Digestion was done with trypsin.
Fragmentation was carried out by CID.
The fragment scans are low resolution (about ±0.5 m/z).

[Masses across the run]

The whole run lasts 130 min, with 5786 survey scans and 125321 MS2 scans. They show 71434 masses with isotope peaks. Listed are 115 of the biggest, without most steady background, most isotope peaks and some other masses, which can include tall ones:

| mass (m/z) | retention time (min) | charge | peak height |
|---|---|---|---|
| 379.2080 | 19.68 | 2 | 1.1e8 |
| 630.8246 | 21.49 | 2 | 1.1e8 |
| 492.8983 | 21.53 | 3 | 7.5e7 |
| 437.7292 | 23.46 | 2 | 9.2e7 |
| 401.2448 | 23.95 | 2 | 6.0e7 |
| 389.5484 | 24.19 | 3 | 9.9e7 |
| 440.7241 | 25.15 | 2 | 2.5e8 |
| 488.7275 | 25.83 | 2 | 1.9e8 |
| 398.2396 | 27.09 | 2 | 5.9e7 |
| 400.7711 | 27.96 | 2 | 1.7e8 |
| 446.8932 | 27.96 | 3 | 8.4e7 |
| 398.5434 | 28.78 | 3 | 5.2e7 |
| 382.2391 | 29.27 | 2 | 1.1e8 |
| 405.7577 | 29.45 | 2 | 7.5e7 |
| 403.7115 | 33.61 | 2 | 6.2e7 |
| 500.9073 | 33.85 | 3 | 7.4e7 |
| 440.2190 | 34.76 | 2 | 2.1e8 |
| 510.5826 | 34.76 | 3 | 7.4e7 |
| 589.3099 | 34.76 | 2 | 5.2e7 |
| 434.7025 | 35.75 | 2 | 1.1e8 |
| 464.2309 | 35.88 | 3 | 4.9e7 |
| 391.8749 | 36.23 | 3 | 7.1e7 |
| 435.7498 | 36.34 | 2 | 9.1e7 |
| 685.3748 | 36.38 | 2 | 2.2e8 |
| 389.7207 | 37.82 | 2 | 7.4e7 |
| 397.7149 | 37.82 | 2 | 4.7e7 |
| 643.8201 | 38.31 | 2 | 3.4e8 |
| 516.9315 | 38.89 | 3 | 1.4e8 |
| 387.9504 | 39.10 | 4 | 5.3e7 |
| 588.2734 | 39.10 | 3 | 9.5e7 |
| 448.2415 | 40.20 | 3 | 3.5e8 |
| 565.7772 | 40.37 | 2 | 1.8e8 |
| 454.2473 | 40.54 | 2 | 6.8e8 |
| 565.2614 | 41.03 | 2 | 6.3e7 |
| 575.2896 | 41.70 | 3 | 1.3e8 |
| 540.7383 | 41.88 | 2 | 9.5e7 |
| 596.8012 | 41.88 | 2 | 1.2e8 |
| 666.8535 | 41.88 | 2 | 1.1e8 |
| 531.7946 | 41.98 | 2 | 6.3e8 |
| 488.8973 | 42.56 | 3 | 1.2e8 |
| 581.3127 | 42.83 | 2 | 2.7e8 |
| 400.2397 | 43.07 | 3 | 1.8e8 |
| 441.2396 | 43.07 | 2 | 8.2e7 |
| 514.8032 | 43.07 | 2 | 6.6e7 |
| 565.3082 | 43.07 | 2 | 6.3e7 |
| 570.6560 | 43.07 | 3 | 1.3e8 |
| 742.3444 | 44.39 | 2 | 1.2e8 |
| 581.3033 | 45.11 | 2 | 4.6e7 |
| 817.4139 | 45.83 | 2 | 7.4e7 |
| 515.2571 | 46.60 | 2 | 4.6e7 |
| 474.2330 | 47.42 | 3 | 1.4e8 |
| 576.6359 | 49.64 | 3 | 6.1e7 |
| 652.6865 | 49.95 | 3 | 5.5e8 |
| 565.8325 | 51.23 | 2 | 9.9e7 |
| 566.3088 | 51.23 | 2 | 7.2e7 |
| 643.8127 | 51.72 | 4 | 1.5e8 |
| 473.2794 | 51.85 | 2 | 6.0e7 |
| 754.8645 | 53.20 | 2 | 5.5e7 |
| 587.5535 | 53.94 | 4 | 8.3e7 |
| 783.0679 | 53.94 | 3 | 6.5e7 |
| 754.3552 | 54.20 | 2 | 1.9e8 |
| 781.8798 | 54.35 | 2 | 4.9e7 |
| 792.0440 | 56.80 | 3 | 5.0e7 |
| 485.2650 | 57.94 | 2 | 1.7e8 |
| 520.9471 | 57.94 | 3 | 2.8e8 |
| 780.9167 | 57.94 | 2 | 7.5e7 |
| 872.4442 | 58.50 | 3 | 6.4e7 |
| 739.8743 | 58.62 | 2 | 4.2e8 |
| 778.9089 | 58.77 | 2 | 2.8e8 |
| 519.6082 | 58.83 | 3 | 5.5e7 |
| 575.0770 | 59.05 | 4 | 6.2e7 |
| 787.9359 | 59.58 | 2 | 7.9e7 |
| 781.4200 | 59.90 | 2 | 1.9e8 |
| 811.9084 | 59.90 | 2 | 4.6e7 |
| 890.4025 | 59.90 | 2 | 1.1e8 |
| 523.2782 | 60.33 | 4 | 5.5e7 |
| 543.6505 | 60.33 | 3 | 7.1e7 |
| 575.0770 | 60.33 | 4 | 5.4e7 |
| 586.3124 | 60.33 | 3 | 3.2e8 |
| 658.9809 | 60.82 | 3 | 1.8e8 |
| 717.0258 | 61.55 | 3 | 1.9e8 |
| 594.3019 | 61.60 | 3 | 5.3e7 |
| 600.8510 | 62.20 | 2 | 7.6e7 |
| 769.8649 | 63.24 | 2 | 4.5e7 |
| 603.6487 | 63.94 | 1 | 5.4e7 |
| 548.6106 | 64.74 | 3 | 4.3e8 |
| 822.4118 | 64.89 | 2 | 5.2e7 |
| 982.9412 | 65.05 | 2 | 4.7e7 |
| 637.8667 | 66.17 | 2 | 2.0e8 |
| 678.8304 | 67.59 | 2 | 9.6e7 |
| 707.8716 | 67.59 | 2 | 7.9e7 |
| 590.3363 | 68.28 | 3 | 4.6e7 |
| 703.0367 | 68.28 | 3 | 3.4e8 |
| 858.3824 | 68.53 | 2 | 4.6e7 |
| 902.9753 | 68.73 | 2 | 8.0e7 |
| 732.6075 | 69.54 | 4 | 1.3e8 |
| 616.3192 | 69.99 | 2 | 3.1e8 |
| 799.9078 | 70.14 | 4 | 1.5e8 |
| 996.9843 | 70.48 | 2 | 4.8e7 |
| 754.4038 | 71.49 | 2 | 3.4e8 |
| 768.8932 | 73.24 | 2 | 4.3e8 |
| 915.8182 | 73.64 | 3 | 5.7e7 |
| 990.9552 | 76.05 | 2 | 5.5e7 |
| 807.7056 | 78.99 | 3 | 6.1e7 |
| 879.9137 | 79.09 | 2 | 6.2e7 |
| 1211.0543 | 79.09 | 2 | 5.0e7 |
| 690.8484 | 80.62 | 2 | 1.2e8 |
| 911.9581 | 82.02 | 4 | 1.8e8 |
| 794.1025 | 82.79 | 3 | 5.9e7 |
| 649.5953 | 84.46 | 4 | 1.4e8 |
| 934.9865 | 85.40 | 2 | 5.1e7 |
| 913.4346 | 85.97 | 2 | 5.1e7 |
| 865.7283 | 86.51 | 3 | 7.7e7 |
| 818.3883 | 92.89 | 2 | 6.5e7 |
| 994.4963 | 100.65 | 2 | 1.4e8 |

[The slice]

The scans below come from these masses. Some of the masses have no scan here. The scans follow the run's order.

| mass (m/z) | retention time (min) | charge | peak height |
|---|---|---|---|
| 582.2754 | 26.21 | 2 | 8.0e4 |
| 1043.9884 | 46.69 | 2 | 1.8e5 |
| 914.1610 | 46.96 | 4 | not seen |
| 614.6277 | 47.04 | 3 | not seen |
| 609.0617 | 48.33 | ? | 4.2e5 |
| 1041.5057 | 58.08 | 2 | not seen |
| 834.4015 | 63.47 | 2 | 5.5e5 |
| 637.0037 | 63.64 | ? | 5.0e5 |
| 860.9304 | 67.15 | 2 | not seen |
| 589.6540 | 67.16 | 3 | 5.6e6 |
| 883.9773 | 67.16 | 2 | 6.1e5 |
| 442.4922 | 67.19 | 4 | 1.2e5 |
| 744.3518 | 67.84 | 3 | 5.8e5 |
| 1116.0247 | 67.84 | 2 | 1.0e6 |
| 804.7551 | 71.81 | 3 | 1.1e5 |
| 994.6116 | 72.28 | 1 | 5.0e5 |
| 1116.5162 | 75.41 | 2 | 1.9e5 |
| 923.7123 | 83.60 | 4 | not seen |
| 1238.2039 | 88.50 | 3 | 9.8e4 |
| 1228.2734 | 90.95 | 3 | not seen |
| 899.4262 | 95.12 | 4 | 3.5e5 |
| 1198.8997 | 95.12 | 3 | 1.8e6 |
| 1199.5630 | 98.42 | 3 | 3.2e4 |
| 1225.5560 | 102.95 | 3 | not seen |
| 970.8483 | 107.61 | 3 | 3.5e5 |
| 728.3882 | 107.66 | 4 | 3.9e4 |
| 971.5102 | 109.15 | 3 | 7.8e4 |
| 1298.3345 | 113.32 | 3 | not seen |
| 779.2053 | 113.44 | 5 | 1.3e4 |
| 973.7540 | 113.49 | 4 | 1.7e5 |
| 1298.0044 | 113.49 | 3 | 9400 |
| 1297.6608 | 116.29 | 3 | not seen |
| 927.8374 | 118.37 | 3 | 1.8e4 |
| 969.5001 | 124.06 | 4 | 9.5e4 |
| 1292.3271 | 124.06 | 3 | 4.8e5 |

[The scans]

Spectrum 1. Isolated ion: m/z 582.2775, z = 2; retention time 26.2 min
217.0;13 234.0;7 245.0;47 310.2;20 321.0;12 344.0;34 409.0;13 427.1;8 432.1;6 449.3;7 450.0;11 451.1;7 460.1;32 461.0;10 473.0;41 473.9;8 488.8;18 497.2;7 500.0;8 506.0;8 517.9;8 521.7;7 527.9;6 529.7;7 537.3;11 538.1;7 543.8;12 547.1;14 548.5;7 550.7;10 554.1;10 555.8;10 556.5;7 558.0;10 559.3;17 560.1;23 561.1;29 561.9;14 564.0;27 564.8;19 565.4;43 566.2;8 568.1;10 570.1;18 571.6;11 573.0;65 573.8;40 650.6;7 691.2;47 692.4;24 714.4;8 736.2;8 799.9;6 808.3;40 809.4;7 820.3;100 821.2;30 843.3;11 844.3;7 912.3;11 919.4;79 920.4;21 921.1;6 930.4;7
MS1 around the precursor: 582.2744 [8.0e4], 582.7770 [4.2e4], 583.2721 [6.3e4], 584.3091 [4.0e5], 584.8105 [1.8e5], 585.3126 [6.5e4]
Best candidate: DEVEIQESSK (99%)
Matched peaks:
a2 217.0
y2 234.0
b2 245.0
y3 321.0
b3 344.0
y4-H2O 432.1
y4 450.0
y8^2 460.1
b4 473.0
b4 13C 473.9
y5-NH3 561.1
y5-NH3 13C 561.9
b5-H2O 568.1
parent-H2O^2 573.0
y6 691.2
y6 13C 692.4
b6 714.4
y7 820.3
y7 13C 821.2
b7 843.3
b7 13C 844.3
b8-H2O 912.3
y8 919.4
y8 13C 920.4
b8 930.4

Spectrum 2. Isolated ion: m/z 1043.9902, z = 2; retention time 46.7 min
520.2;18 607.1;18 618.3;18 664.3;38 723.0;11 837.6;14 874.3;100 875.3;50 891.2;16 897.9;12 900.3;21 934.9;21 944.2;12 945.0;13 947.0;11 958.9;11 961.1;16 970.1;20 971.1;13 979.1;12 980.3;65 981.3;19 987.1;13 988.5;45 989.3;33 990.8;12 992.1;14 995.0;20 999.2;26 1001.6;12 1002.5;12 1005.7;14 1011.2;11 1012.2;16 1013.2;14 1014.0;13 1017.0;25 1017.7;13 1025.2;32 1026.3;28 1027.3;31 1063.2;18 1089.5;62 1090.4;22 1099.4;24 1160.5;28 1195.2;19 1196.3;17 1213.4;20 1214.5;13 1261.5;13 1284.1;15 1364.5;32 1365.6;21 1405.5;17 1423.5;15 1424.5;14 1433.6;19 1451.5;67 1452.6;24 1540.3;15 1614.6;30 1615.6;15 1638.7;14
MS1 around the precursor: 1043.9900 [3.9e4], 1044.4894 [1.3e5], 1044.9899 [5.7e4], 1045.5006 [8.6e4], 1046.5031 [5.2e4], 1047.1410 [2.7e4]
Best candidate: SLSGQYSCTATNPIGSASSGAK (99%)
Matched peaks:
y6 520.2
b6-H2O 618.3
y8 664.3
y10 874.3
y10 13C 875.3
b10-H2O 980.3
y11 988.5
y11 13C 989.3
y12 1089.5
y12 13C 1090.4
b11 1099.4
y13 1160.5
b12 1213.4
b12 13C 1214.5
y14 1261.5
y15 1364.5
y15 13C 1365.6
b14-H2O 1405.5
b14 1423.5
b14 13C 1424.5
y16-H2O 1433.6
y16 1451.5
y16 13C 1452.6
y17 1614.6
y17 13C 1615.6
b17 1638.7

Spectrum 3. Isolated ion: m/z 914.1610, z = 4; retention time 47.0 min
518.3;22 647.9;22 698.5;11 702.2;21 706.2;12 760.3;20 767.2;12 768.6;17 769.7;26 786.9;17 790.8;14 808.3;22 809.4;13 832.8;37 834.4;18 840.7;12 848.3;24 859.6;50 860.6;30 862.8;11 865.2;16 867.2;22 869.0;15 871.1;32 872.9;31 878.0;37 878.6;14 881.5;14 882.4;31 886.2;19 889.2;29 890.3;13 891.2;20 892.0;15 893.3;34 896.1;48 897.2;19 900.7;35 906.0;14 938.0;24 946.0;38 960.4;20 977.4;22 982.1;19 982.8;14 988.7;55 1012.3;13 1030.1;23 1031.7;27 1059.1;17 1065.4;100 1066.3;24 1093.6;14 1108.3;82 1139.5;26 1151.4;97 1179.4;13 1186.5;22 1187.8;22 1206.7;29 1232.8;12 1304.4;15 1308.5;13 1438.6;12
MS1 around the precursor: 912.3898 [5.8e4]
Best candidate: SDEETEQVEEEAQEEEVQEEAPEPEEKPRPK (90%)
Matched peaks:
y19^3 760.3
y13^2 768.6
b15-H2O^2 or y15-H2O^2 872.9
y25^3 988.7
y26^3 1031.7
y27^3 1065.4
y28^3 1108.3
y19^2 1139.5
y29^3 1151.4
y10 1206.7
y22^2 1304.4

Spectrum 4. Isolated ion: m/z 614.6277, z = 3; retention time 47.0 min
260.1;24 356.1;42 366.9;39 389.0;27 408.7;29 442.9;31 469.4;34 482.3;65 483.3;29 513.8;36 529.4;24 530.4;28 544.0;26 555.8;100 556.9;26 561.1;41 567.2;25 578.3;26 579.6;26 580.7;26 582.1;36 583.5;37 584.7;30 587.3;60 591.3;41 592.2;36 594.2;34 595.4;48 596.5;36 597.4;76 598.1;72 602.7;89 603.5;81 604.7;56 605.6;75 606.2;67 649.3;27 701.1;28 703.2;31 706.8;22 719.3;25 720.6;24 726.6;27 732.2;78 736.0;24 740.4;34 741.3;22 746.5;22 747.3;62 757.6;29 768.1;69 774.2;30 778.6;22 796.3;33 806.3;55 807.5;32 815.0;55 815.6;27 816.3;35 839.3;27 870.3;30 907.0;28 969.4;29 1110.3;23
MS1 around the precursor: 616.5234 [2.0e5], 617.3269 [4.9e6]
Best candidate: no confident match

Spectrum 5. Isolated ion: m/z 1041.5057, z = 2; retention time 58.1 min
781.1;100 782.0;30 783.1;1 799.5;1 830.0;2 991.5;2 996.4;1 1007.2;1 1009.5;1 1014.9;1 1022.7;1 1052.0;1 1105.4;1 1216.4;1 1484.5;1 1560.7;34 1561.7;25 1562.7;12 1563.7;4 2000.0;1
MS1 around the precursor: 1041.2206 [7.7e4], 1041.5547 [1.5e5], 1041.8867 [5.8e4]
Best candidate: AVNAAGLSEYSQDSEAIEVK at M+1 (40%)
Matched peaks: nothing assigned

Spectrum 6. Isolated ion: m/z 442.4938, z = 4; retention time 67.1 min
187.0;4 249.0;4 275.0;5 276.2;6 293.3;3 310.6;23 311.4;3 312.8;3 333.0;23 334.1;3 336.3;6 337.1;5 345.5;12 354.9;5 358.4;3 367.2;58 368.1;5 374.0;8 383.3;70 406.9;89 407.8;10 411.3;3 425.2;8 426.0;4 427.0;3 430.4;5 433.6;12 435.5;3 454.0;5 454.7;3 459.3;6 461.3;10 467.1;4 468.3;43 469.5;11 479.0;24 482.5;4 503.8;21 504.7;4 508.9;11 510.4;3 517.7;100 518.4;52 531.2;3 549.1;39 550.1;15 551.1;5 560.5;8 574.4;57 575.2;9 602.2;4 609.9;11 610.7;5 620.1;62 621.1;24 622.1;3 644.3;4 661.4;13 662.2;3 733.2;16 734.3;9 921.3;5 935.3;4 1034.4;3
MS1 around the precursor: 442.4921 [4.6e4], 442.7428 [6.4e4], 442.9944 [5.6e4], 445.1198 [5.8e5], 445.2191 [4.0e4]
Best candidate: VSHALAEGLGVIACIGEK (99%)
Matched peaks:
b2 187.0
y2 276.2
y6^2 310.6
y3 333.0
y7^2 367.2
b8^2 383.3
b10^2 468.3
b11-H2O^2 508.9
b11^2 517.7
y5-H2O 531.2
y5 549.1
y5 13C 550.1
b12^2 574.4
y6-H2O 602.2
b13^2 609.9
y6 620.1
y6 13C 621.1
b14^2 661.4
y7 733.2
y7 13C 734.3
b10 935.3
b11 1034.4

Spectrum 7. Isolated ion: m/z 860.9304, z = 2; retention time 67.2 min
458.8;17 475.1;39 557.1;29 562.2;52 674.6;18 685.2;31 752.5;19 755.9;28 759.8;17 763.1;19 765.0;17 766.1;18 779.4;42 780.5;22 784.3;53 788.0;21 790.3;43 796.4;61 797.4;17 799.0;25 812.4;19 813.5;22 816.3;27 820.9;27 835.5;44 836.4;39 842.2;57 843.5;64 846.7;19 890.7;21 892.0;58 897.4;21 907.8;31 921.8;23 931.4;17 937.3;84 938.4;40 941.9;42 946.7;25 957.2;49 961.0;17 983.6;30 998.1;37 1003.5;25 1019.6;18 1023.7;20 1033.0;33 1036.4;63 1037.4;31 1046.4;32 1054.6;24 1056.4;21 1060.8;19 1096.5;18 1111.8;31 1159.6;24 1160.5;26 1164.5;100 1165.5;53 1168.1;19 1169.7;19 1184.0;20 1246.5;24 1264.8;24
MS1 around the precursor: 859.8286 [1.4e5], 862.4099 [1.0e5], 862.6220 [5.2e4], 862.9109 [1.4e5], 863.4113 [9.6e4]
Best candidate: VDTAAVGAVFDISNADR (90%)
Matched peaks:
y4 475.1
b6 557.1
y5 562.2
b8 685.2
b9 784.3
y7 790.3
b10 931.4
y8 937.3
y8 13C 938.4
y9 1036.4
y9 13C 1037.4
b11 1046.4
b12 1159.6
y11 1164.5
y11 13C 1165.5
b13 1246.5

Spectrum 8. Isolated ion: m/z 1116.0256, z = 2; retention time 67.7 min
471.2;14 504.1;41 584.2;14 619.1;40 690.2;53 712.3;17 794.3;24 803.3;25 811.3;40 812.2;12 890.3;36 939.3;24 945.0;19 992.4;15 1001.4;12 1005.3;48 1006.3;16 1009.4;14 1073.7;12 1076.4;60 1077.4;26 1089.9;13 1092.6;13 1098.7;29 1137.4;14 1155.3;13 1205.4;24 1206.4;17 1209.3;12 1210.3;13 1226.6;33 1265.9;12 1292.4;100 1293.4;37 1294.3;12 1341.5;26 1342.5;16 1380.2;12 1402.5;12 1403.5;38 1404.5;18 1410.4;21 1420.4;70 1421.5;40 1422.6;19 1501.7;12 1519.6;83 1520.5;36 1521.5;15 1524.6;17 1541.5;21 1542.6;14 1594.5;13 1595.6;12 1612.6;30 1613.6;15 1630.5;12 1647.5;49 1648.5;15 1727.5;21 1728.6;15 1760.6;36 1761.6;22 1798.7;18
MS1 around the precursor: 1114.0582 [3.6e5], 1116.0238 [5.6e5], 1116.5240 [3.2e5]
Best candidate: NDLQLQVQSEADSLADAEER (99%)
Matched peaks:
b4 471.2
y4 504.1
b5 584.2
y5 619.1
y6 690.2
b6 712.3
b7-NH3 794.3
y7 803.3
b7 811.3
b7 13C 812.2
y8 890.3
b8 939.3
y17^2 945.0
y18^2 1001.4
y9 1005.3
y9 13C 1006.3
b9-NH3 1009.4
y10 1076.4
y10 13C 1077.4
b10-H2O 1137.4
y11 1205.4
y11 13C 1206.4
y12 1292.4
y12 13C 1293.4
b12 1341.5
b12 13C 1342.5
y13-H2O 1402.5
y13-NH3 1403.5
y13-NH3 13C 1404.5
y13 1420.4
y13 13C 1421.5
y14 1519.6
y14 13C 1520.5
b14-NH3 1524.6
b14 1541.5
b14 13C 1542.6
b15 1612.6
b15 13C 1613.6
y15 1647.5
y15 13C 1648.5
y16 1760.6
y16 13C 1761.6
b17 1798.7

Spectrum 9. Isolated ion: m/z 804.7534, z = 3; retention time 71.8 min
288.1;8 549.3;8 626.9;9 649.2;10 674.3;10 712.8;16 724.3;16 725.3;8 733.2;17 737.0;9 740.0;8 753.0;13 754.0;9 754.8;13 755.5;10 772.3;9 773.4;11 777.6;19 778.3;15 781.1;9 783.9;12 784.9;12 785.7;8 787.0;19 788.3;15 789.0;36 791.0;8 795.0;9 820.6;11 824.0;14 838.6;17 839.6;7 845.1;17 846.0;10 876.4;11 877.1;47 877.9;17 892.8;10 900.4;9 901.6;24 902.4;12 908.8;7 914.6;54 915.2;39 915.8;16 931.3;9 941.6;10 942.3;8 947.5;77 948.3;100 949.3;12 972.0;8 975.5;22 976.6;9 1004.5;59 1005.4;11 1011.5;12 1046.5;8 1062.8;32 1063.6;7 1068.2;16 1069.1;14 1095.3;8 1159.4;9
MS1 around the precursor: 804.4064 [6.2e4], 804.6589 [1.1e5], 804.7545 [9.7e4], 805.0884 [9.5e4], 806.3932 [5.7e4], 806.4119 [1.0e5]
Best candidate: FEN(+0.98)AFLSHVISQHQSLLGNIR at M+1 (85%)
Matched peaks:
y2 288.1
y11^2 626.9
y18^3 or y12-H2O^2 674.3
y13^2 733.2
y7-NH3 or y20^3 755.5
y7 772.3
b14^2 820.6
y15^2 845.1
y8 900.4
y16^2 901.6
b8 947.5
y17^2 975.5
b9 1046.5
b19^2 1062.8
y19^2 1068.2
b10 1159.4

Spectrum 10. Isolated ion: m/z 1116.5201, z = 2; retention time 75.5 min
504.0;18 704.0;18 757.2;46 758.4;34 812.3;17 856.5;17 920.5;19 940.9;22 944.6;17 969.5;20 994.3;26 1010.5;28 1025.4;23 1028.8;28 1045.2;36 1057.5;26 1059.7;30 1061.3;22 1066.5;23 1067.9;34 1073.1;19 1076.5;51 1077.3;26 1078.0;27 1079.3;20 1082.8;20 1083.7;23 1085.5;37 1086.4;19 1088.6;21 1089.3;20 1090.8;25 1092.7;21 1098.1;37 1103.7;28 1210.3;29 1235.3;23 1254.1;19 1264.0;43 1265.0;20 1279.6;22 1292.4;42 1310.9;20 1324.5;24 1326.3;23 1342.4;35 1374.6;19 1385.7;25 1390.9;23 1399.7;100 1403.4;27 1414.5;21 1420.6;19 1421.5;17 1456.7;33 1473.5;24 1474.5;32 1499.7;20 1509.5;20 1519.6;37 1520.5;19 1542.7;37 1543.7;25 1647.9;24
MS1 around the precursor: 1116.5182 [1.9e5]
Best candidate: NDLQ(+0.98)LQVQSEADSLADAEER (45%); alternatively N(+0.98)DLQLQVQSEADSLADAEER (25%); alternatively NDLQLQ(+0.98)VQSEADSLADAEER (5%)
Same sequence; the site is what is uncertain.
Matched peaks, assuming the first:
y4 504.0
b7 812.3
b9-NH3 1010.5
y19^2 1059.7
y10 1076.5
y12 1292.4
b12-H2O 1324.5
b12 1342.4
y13 1420.6
y13 13C 1421.5
y14 1519.6
y14 13C 1520.5
b14 1542.7
b14 13C 1543.7
y15 1647.9

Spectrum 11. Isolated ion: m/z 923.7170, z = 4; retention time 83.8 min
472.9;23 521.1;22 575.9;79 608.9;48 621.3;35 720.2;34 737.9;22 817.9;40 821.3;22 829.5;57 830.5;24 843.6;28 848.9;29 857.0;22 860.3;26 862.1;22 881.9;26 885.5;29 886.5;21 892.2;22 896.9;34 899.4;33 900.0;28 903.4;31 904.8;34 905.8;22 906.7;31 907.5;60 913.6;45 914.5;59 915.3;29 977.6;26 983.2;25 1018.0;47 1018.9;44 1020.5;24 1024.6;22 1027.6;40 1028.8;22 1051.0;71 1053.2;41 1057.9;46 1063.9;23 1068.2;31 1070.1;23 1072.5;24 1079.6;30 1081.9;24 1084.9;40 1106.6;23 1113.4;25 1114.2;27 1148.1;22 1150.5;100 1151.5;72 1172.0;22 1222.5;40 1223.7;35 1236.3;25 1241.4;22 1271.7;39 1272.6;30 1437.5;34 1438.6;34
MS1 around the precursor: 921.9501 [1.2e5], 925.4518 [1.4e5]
Best candidate: KC(+57.02)LGELIC(+57.02)TLNAANVPAGTEVVC(+57.02)APPTAYIDFAR (60%)
Matched peaks:
y10^2 575.9
y5 621.3
b15^2 829.5
b17^2 913.6
y19^2 1018.0
y9 1053.2
b21^2 1106.6
y10 1150.5
y10 13C 1151.5
b23^2 1236.3
b24^2 1271.7

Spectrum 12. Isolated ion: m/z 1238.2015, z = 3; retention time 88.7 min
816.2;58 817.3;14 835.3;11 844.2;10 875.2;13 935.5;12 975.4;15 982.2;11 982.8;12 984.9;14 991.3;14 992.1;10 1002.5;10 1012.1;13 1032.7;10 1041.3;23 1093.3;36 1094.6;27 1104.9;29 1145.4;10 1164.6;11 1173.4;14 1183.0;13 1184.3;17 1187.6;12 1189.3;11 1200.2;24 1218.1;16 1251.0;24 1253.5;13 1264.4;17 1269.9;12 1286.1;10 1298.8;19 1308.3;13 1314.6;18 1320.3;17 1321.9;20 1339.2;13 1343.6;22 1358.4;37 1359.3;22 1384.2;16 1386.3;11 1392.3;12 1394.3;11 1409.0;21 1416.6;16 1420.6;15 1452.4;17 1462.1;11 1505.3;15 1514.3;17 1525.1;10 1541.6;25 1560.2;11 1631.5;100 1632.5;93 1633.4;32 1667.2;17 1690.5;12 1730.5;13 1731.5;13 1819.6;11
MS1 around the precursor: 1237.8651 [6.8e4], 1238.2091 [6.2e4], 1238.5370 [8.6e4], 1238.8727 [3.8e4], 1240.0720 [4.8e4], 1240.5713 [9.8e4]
Best candidate: MSLDDWQTHYDILAEYVPNSC(+57.02)DGETDQFSFK at M+1 (45%)
Matched peaks:
y14^2 816.2
b16^2 991.3
y17^2 1012.1
b17^2 or y9-NH3 1041.3
y10 1173.4
y21^2 1218.1
b21^2 1269.9
y12 1420.6
y14 1631.5
y14 13C 1632.5

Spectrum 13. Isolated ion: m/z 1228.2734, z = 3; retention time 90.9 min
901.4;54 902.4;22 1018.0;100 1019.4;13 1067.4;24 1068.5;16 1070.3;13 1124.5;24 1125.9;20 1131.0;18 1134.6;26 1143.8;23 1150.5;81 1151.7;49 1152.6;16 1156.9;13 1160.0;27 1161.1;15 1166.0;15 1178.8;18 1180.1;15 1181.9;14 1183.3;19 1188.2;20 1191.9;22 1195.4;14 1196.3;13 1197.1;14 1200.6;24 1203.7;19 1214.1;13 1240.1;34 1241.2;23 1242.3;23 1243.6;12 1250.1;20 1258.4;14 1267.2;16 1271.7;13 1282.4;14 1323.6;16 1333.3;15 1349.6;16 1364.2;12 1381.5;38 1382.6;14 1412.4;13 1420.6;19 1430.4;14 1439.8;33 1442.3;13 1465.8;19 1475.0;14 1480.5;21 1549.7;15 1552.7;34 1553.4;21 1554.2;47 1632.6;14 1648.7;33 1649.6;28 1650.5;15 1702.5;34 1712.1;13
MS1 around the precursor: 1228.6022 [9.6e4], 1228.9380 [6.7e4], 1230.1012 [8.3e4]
Best candidate: KC(+47.98)LGELIC(+57.02)TLNAANVPAGTEVVC(+57.02)APPTAYIDFAR (35%)
Matched peaks:
y19^2 1018.0
y20^2 1067.4
y21^2 1124.5
y10 1150.5
y22^2 1160.0
y23^2 1195.4
b24^2 1267.2
b26^2 1364.2
y12 1381.5
y12 13C 1382.6
y27^2 1439.8
y13 1480.5
b14 1549.7
y29^2 1552.7
b15 1648.7
b15 13C 1649.6
y32^2 1702.5

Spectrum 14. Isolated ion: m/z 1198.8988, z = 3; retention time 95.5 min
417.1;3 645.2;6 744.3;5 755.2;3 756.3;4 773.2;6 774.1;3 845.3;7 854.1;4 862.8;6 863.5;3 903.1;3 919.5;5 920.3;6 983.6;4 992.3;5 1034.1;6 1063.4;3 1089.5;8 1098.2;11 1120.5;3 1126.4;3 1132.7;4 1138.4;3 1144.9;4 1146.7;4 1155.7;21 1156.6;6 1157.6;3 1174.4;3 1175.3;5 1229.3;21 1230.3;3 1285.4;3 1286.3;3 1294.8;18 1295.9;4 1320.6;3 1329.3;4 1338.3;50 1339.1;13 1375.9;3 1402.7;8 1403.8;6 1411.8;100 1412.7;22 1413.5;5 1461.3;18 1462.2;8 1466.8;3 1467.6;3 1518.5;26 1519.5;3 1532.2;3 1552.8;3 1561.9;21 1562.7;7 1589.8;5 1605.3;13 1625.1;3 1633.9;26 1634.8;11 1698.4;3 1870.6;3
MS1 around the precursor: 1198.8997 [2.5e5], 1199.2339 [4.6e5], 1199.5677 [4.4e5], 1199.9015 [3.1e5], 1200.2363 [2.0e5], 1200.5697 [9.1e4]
Best candidate: AGAEGSSNVFSMFDQTQIQEFKEAFTVIDQNR (99%)
Matched peaks:
y3 417.1
y5 645.2
y6 744.3
b9-H2O 755.2
b9-NH3 756.3
b9 773.2
b9 13C 774.1
y7 845.3
y14^2 862.8
y15^2 919.5
b10 920.3
y16^2 983.6
y8 992.3
y17^2 1034.1
y9 1063.4
y18^2 1098.2
b12-H2O 1120.5
b12 1138.4
y19^2 1155.7
y10-H2O 1174.4
y20^2 1229.3
b13 1285.4
y21^2 1294.8
y11 1320.6
y22^2 1338.3
y23^2 1411.8
y24^2 1461.3
y25^2 1518.5
b28^2 1532.2
y26^2 1561.9
b29^2 1589.8
y27^2 1605.3
y28^2 1633.9
y29^2 1698.4
b18 1870.6

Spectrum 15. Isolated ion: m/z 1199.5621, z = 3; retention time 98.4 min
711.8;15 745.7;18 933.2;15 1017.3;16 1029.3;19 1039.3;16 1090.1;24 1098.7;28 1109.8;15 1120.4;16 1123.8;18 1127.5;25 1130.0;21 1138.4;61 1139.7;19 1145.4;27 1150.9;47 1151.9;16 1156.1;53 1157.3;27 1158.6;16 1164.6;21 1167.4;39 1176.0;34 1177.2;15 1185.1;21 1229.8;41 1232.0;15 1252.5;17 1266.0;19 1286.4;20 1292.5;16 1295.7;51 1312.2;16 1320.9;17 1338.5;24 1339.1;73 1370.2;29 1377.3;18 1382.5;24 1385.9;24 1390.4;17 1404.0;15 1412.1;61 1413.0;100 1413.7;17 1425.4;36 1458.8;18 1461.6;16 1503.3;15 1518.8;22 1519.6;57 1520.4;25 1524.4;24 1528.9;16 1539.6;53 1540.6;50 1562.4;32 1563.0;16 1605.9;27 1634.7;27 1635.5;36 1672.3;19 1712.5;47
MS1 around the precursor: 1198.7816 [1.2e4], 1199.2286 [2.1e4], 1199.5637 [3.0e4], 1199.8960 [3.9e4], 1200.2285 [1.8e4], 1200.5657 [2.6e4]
Best candidate: AGAEGSSNVFSMFDQTQIQ(+0.98)EFKEAFTVIDQNR at M+1 (45%); alternatively AGAEGSSNVFSMFDQTQ(+0.98)IQEFKEAFTVIDQNR at M+1 (45%)
Matched peaks, assuming the first:
y18^2 1098.7
b12-H2O 1120.4
b12 or b21^2 1138.4
y19^2 1156.1
y20^2 1229.8
y11 1320.9
b14-H2O 1382.5
y23^2 1412.1
y24^2 1461.6
y25^2 1518.8
y26^2 1562.4
y27^2 1605.9
y28^2 1634.7

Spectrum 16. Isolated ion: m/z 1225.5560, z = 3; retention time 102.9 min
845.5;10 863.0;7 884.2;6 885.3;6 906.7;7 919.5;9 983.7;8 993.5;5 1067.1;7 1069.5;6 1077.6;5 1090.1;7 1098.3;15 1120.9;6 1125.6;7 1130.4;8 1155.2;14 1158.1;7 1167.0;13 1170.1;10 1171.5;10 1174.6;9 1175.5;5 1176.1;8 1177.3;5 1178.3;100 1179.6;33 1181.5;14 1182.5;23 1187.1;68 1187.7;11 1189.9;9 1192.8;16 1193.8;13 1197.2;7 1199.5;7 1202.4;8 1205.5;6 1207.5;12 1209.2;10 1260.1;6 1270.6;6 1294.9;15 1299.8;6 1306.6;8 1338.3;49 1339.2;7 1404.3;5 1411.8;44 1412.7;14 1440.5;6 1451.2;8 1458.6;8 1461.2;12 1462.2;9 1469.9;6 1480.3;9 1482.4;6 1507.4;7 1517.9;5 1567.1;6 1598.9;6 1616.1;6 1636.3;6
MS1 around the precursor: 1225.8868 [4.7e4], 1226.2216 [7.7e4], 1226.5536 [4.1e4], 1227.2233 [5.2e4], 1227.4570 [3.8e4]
Best candidate: AGAEGS(+79.97)SNVFSMFDQTQIQEFKEAFTVIDQNR (50%); alternatively AGAEGSS(+79.97)NVFSMFDQTQIQEFKEAFTVIDQNR (35%)
Same sequence; the site is what is uncertain.
Matched peaks, assuming the first:
y7 845.5
b17^2 or y15^2 919.5
b11-H2O 1069.5
y18^2 1098.3
y10-H2O 1174.6
y10-H2O 13C 1175.5
b21^2 1178.3
y10 1192.8
y10 13C 1193.8
y21^2 1294.9
b23^2 1306.6
y22^2 1338.3
y23^2 1411.8
y24^2 1461.2

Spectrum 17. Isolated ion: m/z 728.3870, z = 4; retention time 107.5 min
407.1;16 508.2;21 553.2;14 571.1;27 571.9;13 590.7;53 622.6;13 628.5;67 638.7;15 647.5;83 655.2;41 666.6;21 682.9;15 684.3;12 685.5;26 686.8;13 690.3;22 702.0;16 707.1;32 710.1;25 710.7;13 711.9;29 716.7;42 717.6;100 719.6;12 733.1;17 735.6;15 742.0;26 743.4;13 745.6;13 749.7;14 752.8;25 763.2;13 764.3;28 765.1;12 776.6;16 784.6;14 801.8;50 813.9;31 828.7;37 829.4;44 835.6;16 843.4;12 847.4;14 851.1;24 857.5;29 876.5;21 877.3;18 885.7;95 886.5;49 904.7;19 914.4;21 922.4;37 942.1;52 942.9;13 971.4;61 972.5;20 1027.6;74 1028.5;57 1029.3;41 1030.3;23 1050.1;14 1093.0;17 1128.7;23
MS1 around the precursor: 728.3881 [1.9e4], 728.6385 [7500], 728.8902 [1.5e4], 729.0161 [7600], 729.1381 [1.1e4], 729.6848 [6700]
Best candidate: IQLINNMLDKVNEMIIGGGMAFTFLK (90%)
Matched peaks:
y3 407.1
y4 508.2
y5 655.2
b14^2 829.4
y7 857.5
b15^2 885.7
y8 914.4
b16^2 942.1
y9 971.4
y9 13C 972.5
b19^2 1027.6
b20^2 1093.0
b21^2 1128.7

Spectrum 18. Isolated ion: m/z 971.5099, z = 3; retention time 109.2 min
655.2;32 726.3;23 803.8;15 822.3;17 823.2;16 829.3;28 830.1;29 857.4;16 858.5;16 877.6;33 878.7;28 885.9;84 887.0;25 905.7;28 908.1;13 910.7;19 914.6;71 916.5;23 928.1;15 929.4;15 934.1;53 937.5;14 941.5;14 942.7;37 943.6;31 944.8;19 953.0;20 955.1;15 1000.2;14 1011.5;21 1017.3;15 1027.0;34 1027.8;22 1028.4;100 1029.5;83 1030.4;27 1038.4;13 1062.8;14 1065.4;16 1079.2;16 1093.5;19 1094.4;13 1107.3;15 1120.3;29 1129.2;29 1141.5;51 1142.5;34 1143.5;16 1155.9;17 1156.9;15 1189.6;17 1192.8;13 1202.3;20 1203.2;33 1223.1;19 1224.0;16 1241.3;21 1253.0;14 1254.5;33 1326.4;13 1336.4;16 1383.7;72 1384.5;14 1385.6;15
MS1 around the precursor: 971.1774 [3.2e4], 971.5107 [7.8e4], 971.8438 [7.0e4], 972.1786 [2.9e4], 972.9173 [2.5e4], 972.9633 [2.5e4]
Best candidate: IQLIN(+0.98)NMLDKVNEMIIGGGMAFTFLK at M+1 (65%); alternatively IQLINNMLDKVN(+0.98)EMIIGGGMAFTFLK at M+1 (20%)
Matched peaks, assuming the first:
y5 655.2
y6 726.3
b14^2 829.3
y7 857.4
b15^2 885.9
y8 914.6
b16^2 942.7
y10 1028.4
y10 13C 1029.5
b20^2 1093.5
b21^2 1129.2
y11 1141.5
y11 13C 1142.5
b23^2 1253.0
y12 1254.5
b25^2 1383.7
y13 1385.6

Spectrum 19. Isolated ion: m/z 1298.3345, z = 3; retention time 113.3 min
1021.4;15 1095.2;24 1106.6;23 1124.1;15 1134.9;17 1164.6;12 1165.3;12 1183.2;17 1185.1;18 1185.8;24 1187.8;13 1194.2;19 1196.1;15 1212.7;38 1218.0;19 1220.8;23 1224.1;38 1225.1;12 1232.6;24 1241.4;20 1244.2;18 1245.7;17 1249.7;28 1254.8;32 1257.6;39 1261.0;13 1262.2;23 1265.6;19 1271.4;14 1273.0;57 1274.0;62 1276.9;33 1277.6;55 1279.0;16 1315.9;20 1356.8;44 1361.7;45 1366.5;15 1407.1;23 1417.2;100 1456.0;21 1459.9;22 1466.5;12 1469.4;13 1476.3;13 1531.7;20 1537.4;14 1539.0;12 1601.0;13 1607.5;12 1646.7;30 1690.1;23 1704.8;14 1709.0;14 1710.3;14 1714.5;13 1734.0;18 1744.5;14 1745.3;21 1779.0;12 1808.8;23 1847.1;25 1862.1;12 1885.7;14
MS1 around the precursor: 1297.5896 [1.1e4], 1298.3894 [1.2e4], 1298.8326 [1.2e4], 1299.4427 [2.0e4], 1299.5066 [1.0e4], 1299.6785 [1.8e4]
Best candidate: QFEMEELILELAAQVLEDKGVGFGLVDSEKDAAVAK at M+1 (25%); alternatively Q(+0.98)FEMEELILELAAQVLEDKGVGFGLVDSEKDAAVAK (20%); alternatively QFEMEELILELAAQ(+0.98)VLEDKGVGFGLVDSEKDAAVAK (5%)
Matched peaks, assuming the first:
y22^2 1124.1
y24^2 1224.1
y12 1245.7

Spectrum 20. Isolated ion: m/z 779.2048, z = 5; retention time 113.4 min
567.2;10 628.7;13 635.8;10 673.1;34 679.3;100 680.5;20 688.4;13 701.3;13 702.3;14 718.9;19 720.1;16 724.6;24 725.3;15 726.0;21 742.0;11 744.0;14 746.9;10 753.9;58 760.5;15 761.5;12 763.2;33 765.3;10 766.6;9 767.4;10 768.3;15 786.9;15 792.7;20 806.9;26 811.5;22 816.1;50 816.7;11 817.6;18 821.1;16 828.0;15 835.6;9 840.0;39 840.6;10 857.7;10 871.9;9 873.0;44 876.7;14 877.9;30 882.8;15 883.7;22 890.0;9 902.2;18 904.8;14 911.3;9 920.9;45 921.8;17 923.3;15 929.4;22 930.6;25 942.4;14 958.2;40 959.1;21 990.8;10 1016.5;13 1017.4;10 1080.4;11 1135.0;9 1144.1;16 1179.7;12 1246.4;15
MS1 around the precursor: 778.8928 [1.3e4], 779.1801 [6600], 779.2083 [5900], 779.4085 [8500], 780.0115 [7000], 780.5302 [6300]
Best candidate: QFEMEELILELAAQVLEDKGVGFGLVDSEKDAAVAK (90%)
Matched peaks:
y20^3 679.3
y7 702.3
y15^2 753.9
y24^3 816.1
y25^3 840.0
b15^2 873.0
y26^3 877.9
y28^3 958.2
b20^2 1144.1

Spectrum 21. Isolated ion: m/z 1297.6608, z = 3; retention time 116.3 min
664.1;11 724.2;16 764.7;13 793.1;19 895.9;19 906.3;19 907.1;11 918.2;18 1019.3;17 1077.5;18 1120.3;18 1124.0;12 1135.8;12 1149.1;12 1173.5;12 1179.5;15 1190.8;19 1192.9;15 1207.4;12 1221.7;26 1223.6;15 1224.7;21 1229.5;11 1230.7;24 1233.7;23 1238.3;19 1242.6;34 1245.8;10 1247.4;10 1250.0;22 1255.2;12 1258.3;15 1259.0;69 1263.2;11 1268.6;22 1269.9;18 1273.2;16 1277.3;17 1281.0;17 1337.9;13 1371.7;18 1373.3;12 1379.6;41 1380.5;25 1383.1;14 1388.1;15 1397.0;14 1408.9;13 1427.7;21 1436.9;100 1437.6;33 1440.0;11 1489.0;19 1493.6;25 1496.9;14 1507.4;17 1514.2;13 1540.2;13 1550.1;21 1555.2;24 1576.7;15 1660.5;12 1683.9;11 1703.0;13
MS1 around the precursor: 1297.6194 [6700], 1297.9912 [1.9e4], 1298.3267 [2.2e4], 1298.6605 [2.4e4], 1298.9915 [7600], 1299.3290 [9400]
Best candidate: (-17.03)-QFEM(+15.99)EELILELAAQVLEDKGVGFGLVDSEKDAAVAK (90%)
Matched peaks:
b5 664.1
b6 793.1
y18^2 895.9
b7 906.3
b7 13C 907.1
y9 918.2
b8 1019.3
y22^2 1124.0
b22^2 1221.7
y24^2 1223.6
y25^2 1259.0
y28^2 1436.9
y29^2 1493.6
y30^2 1550.1

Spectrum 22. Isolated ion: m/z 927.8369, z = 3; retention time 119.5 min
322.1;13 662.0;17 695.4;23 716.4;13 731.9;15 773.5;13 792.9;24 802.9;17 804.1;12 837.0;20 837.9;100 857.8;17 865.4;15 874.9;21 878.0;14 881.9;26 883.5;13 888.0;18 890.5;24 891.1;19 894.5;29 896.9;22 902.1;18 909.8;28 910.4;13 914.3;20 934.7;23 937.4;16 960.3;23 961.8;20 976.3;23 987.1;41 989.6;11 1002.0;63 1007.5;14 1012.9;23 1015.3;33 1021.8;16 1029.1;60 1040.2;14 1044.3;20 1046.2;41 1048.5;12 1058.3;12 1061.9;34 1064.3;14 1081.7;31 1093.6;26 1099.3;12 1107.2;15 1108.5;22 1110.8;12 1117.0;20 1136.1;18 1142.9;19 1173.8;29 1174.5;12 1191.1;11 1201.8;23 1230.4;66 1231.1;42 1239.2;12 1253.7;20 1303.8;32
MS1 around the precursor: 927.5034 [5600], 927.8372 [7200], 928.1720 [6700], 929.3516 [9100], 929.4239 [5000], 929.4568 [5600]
Best candidate: ADLIFVVFDPTKLDVGLELEMLFR at M+1 (25%)
Matched peaks:
y2 322.1
y5 695.4
b15^2 837.9
y7 937.4
b18^2 987.1
y18^2 1061.9
b20^2 1108.5
b21^2 1173.8
b22^2 1230.4
b23^2 1303.8

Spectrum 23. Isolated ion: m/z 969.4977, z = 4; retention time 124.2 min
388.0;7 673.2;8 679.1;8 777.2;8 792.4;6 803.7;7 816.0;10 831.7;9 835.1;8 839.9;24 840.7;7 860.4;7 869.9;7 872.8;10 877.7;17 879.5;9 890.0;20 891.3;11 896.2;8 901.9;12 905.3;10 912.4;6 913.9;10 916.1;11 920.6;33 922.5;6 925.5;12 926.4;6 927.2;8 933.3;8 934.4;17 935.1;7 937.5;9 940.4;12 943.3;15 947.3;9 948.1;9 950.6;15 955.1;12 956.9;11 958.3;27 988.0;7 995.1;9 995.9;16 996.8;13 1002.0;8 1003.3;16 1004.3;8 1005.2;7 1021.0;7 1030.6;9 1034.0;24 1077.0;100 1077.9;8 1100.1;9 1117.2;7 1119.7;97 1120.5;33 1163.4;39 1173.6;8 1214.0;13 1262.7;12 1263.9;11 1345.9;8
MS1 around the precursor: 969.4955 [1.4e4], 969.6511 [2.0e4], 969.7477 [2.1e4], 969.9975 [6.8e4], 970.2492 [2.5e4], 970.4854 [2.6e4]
Compared with scan 21, this peptide measures about 16.00 Da lighter. The peaks in common include scan 21's y18^2. Moved by the same mass: that scan's b6 to 777.2, b8 to 1003.3.
Best candidate: (-17.03)-QFEMEELILELAAQVLEDKGVGFGLVDSEKDAAVAK (99%)
Matched peaks:
y20^3 679.1
b6 777.2
y23^3 792.4
y25^3 839.9
y26^3 877.7
y18^2 896.2
y27^3 920.6
y28^3 958.3
y29^3 995.9
b8 1003.3
b8 13C 1004.3
b18-H2O^2 or y30^3 1034.0
y31^3 1077.0
y32^3 1119.7
y33^3 or b32^3 1163.4
b22^2 or b34-H2O^3 1214.0

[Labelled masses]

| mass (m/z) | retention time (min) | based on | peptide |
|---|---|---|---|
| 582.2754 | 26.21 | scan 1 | DEVEIQESSK |
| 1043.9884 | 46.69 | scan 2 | SLSGQYSCTATNPIGSASSGAK |
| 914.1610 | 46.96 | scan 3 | SDEETEQVEEEAQEEEVQEEAPEPEEKPRPK |
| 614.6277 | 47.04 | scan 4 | unlabelled |
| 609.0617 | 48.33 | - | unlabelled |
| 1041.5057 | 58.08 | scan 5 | AVNAAGLSEYSQDSEAIEVK at M+1 (only a guess) |
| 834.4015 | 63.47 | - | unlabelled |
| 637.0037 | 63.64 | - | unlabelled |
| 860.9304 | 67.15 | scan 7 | VDTAAVGAVFDISNADR |
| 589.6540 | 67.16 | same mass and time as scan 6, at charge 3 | VSHALAEGLGVIACIGEK |
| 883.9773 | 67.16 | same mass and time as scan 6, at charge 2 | VSHALAEGLGVIACIGEK |
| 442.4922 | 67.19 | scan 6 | VSHALAEGLGVIACIGEK |
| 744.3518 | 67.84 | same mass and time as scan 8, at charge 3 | NDLQLQVQSEADSLADAEER |
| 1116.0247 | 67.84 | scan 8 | NDLQLQVQSEADSLADAEER |
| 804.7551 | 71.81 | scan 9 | FEN(+0.98)AFLSHVISQHQSLLGNIR at M+1 |
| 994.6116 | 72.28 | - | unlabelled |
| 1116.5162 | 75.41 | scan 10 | NDLQ(+0.98)LQVQSEADSLADAEER (only a guess) |
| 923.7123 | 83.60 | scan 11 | KC(+57.02)LGELIC(+57.02)TLNAANVPAGTEVVC(+57.02)APPTAYIDFAR (uncertain) |
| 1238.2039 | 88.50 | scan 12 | MSLDDWQTHYDILAEYVPNSC(+57.02)DGETDQFSFK at M+1 (only a guess) |
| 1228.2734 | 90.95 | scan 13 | KC(+47.98)LGELIC(+57.02)TLNAANVPAGTEVVC(+57.02)APPTAYIDFAR (only a guess) |
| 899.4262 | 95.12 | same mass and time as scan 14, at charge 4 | AGAEGSSNVFSMFDQTQIQEFKEAFTVIDQNR |
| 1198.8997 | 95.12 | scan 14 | AGAEGSSNVFSMFDQTQIQEFKEAFTVIDQNR |
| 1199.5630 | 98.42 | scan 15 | AGAEGSSNVFSMFDQTQIQ(+0.98)EFKEAFTVIDQNR at M+1 (uncertain) |
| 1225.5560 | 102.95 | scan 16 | AGAEGS(+79.97)SNVFSMFDQTQIQEFKEAFTVIDQNR (site uncertain) |
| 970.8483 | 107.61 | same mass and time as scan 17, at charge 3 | IQLINNMLDKVNEMIIGGGMAFTFLK |
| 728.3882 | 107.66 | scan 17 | IQLINNMLDKVNEMIIGGGMAFTFLK |
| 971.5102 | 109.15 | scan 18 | IQLIN(+0.98)NMLDKVNEMIIGGGMAFTFLK at M+1 (uncertain) |
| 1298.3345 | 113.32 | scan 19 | QFEMEELILELAAQVLEDKGVGFGLVDSEKDAAVAK at M+1 (only a guess) |
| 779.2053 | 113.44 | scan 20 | QFEMEELILELAAQVLEDKGVGFGLVDSEKDAAVAK |
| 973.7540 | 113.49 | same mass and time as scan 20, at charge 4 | QFEMEELILELAAQVLEDKGVGFGLVDSEKDAAVAK |
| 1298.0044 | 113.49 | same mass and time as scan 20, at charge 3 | QFEMEELILELAAQVLEDKGVGFGLVDSEKDAAVAK |
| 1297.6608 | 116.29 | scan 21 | (-17.03)-QFEM(+15.99)EELILELAAQVLEDKGVGFGLVDSEKDAAVAK |
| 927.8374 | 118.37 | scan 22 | ADLIFVVFDPTKLDVGLELEMLFR at M+1 (only a guess) |
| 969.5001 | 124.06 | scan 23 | (-17.03)-QFEMEELILELAAQVLEDKGVGFGLVDSEKDAAVAK |
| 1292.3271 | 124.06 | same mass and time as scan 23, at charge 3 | (-17.03)-QFEMEELILELAAQVLEDKGVGFGLVDSEKDAAVAK |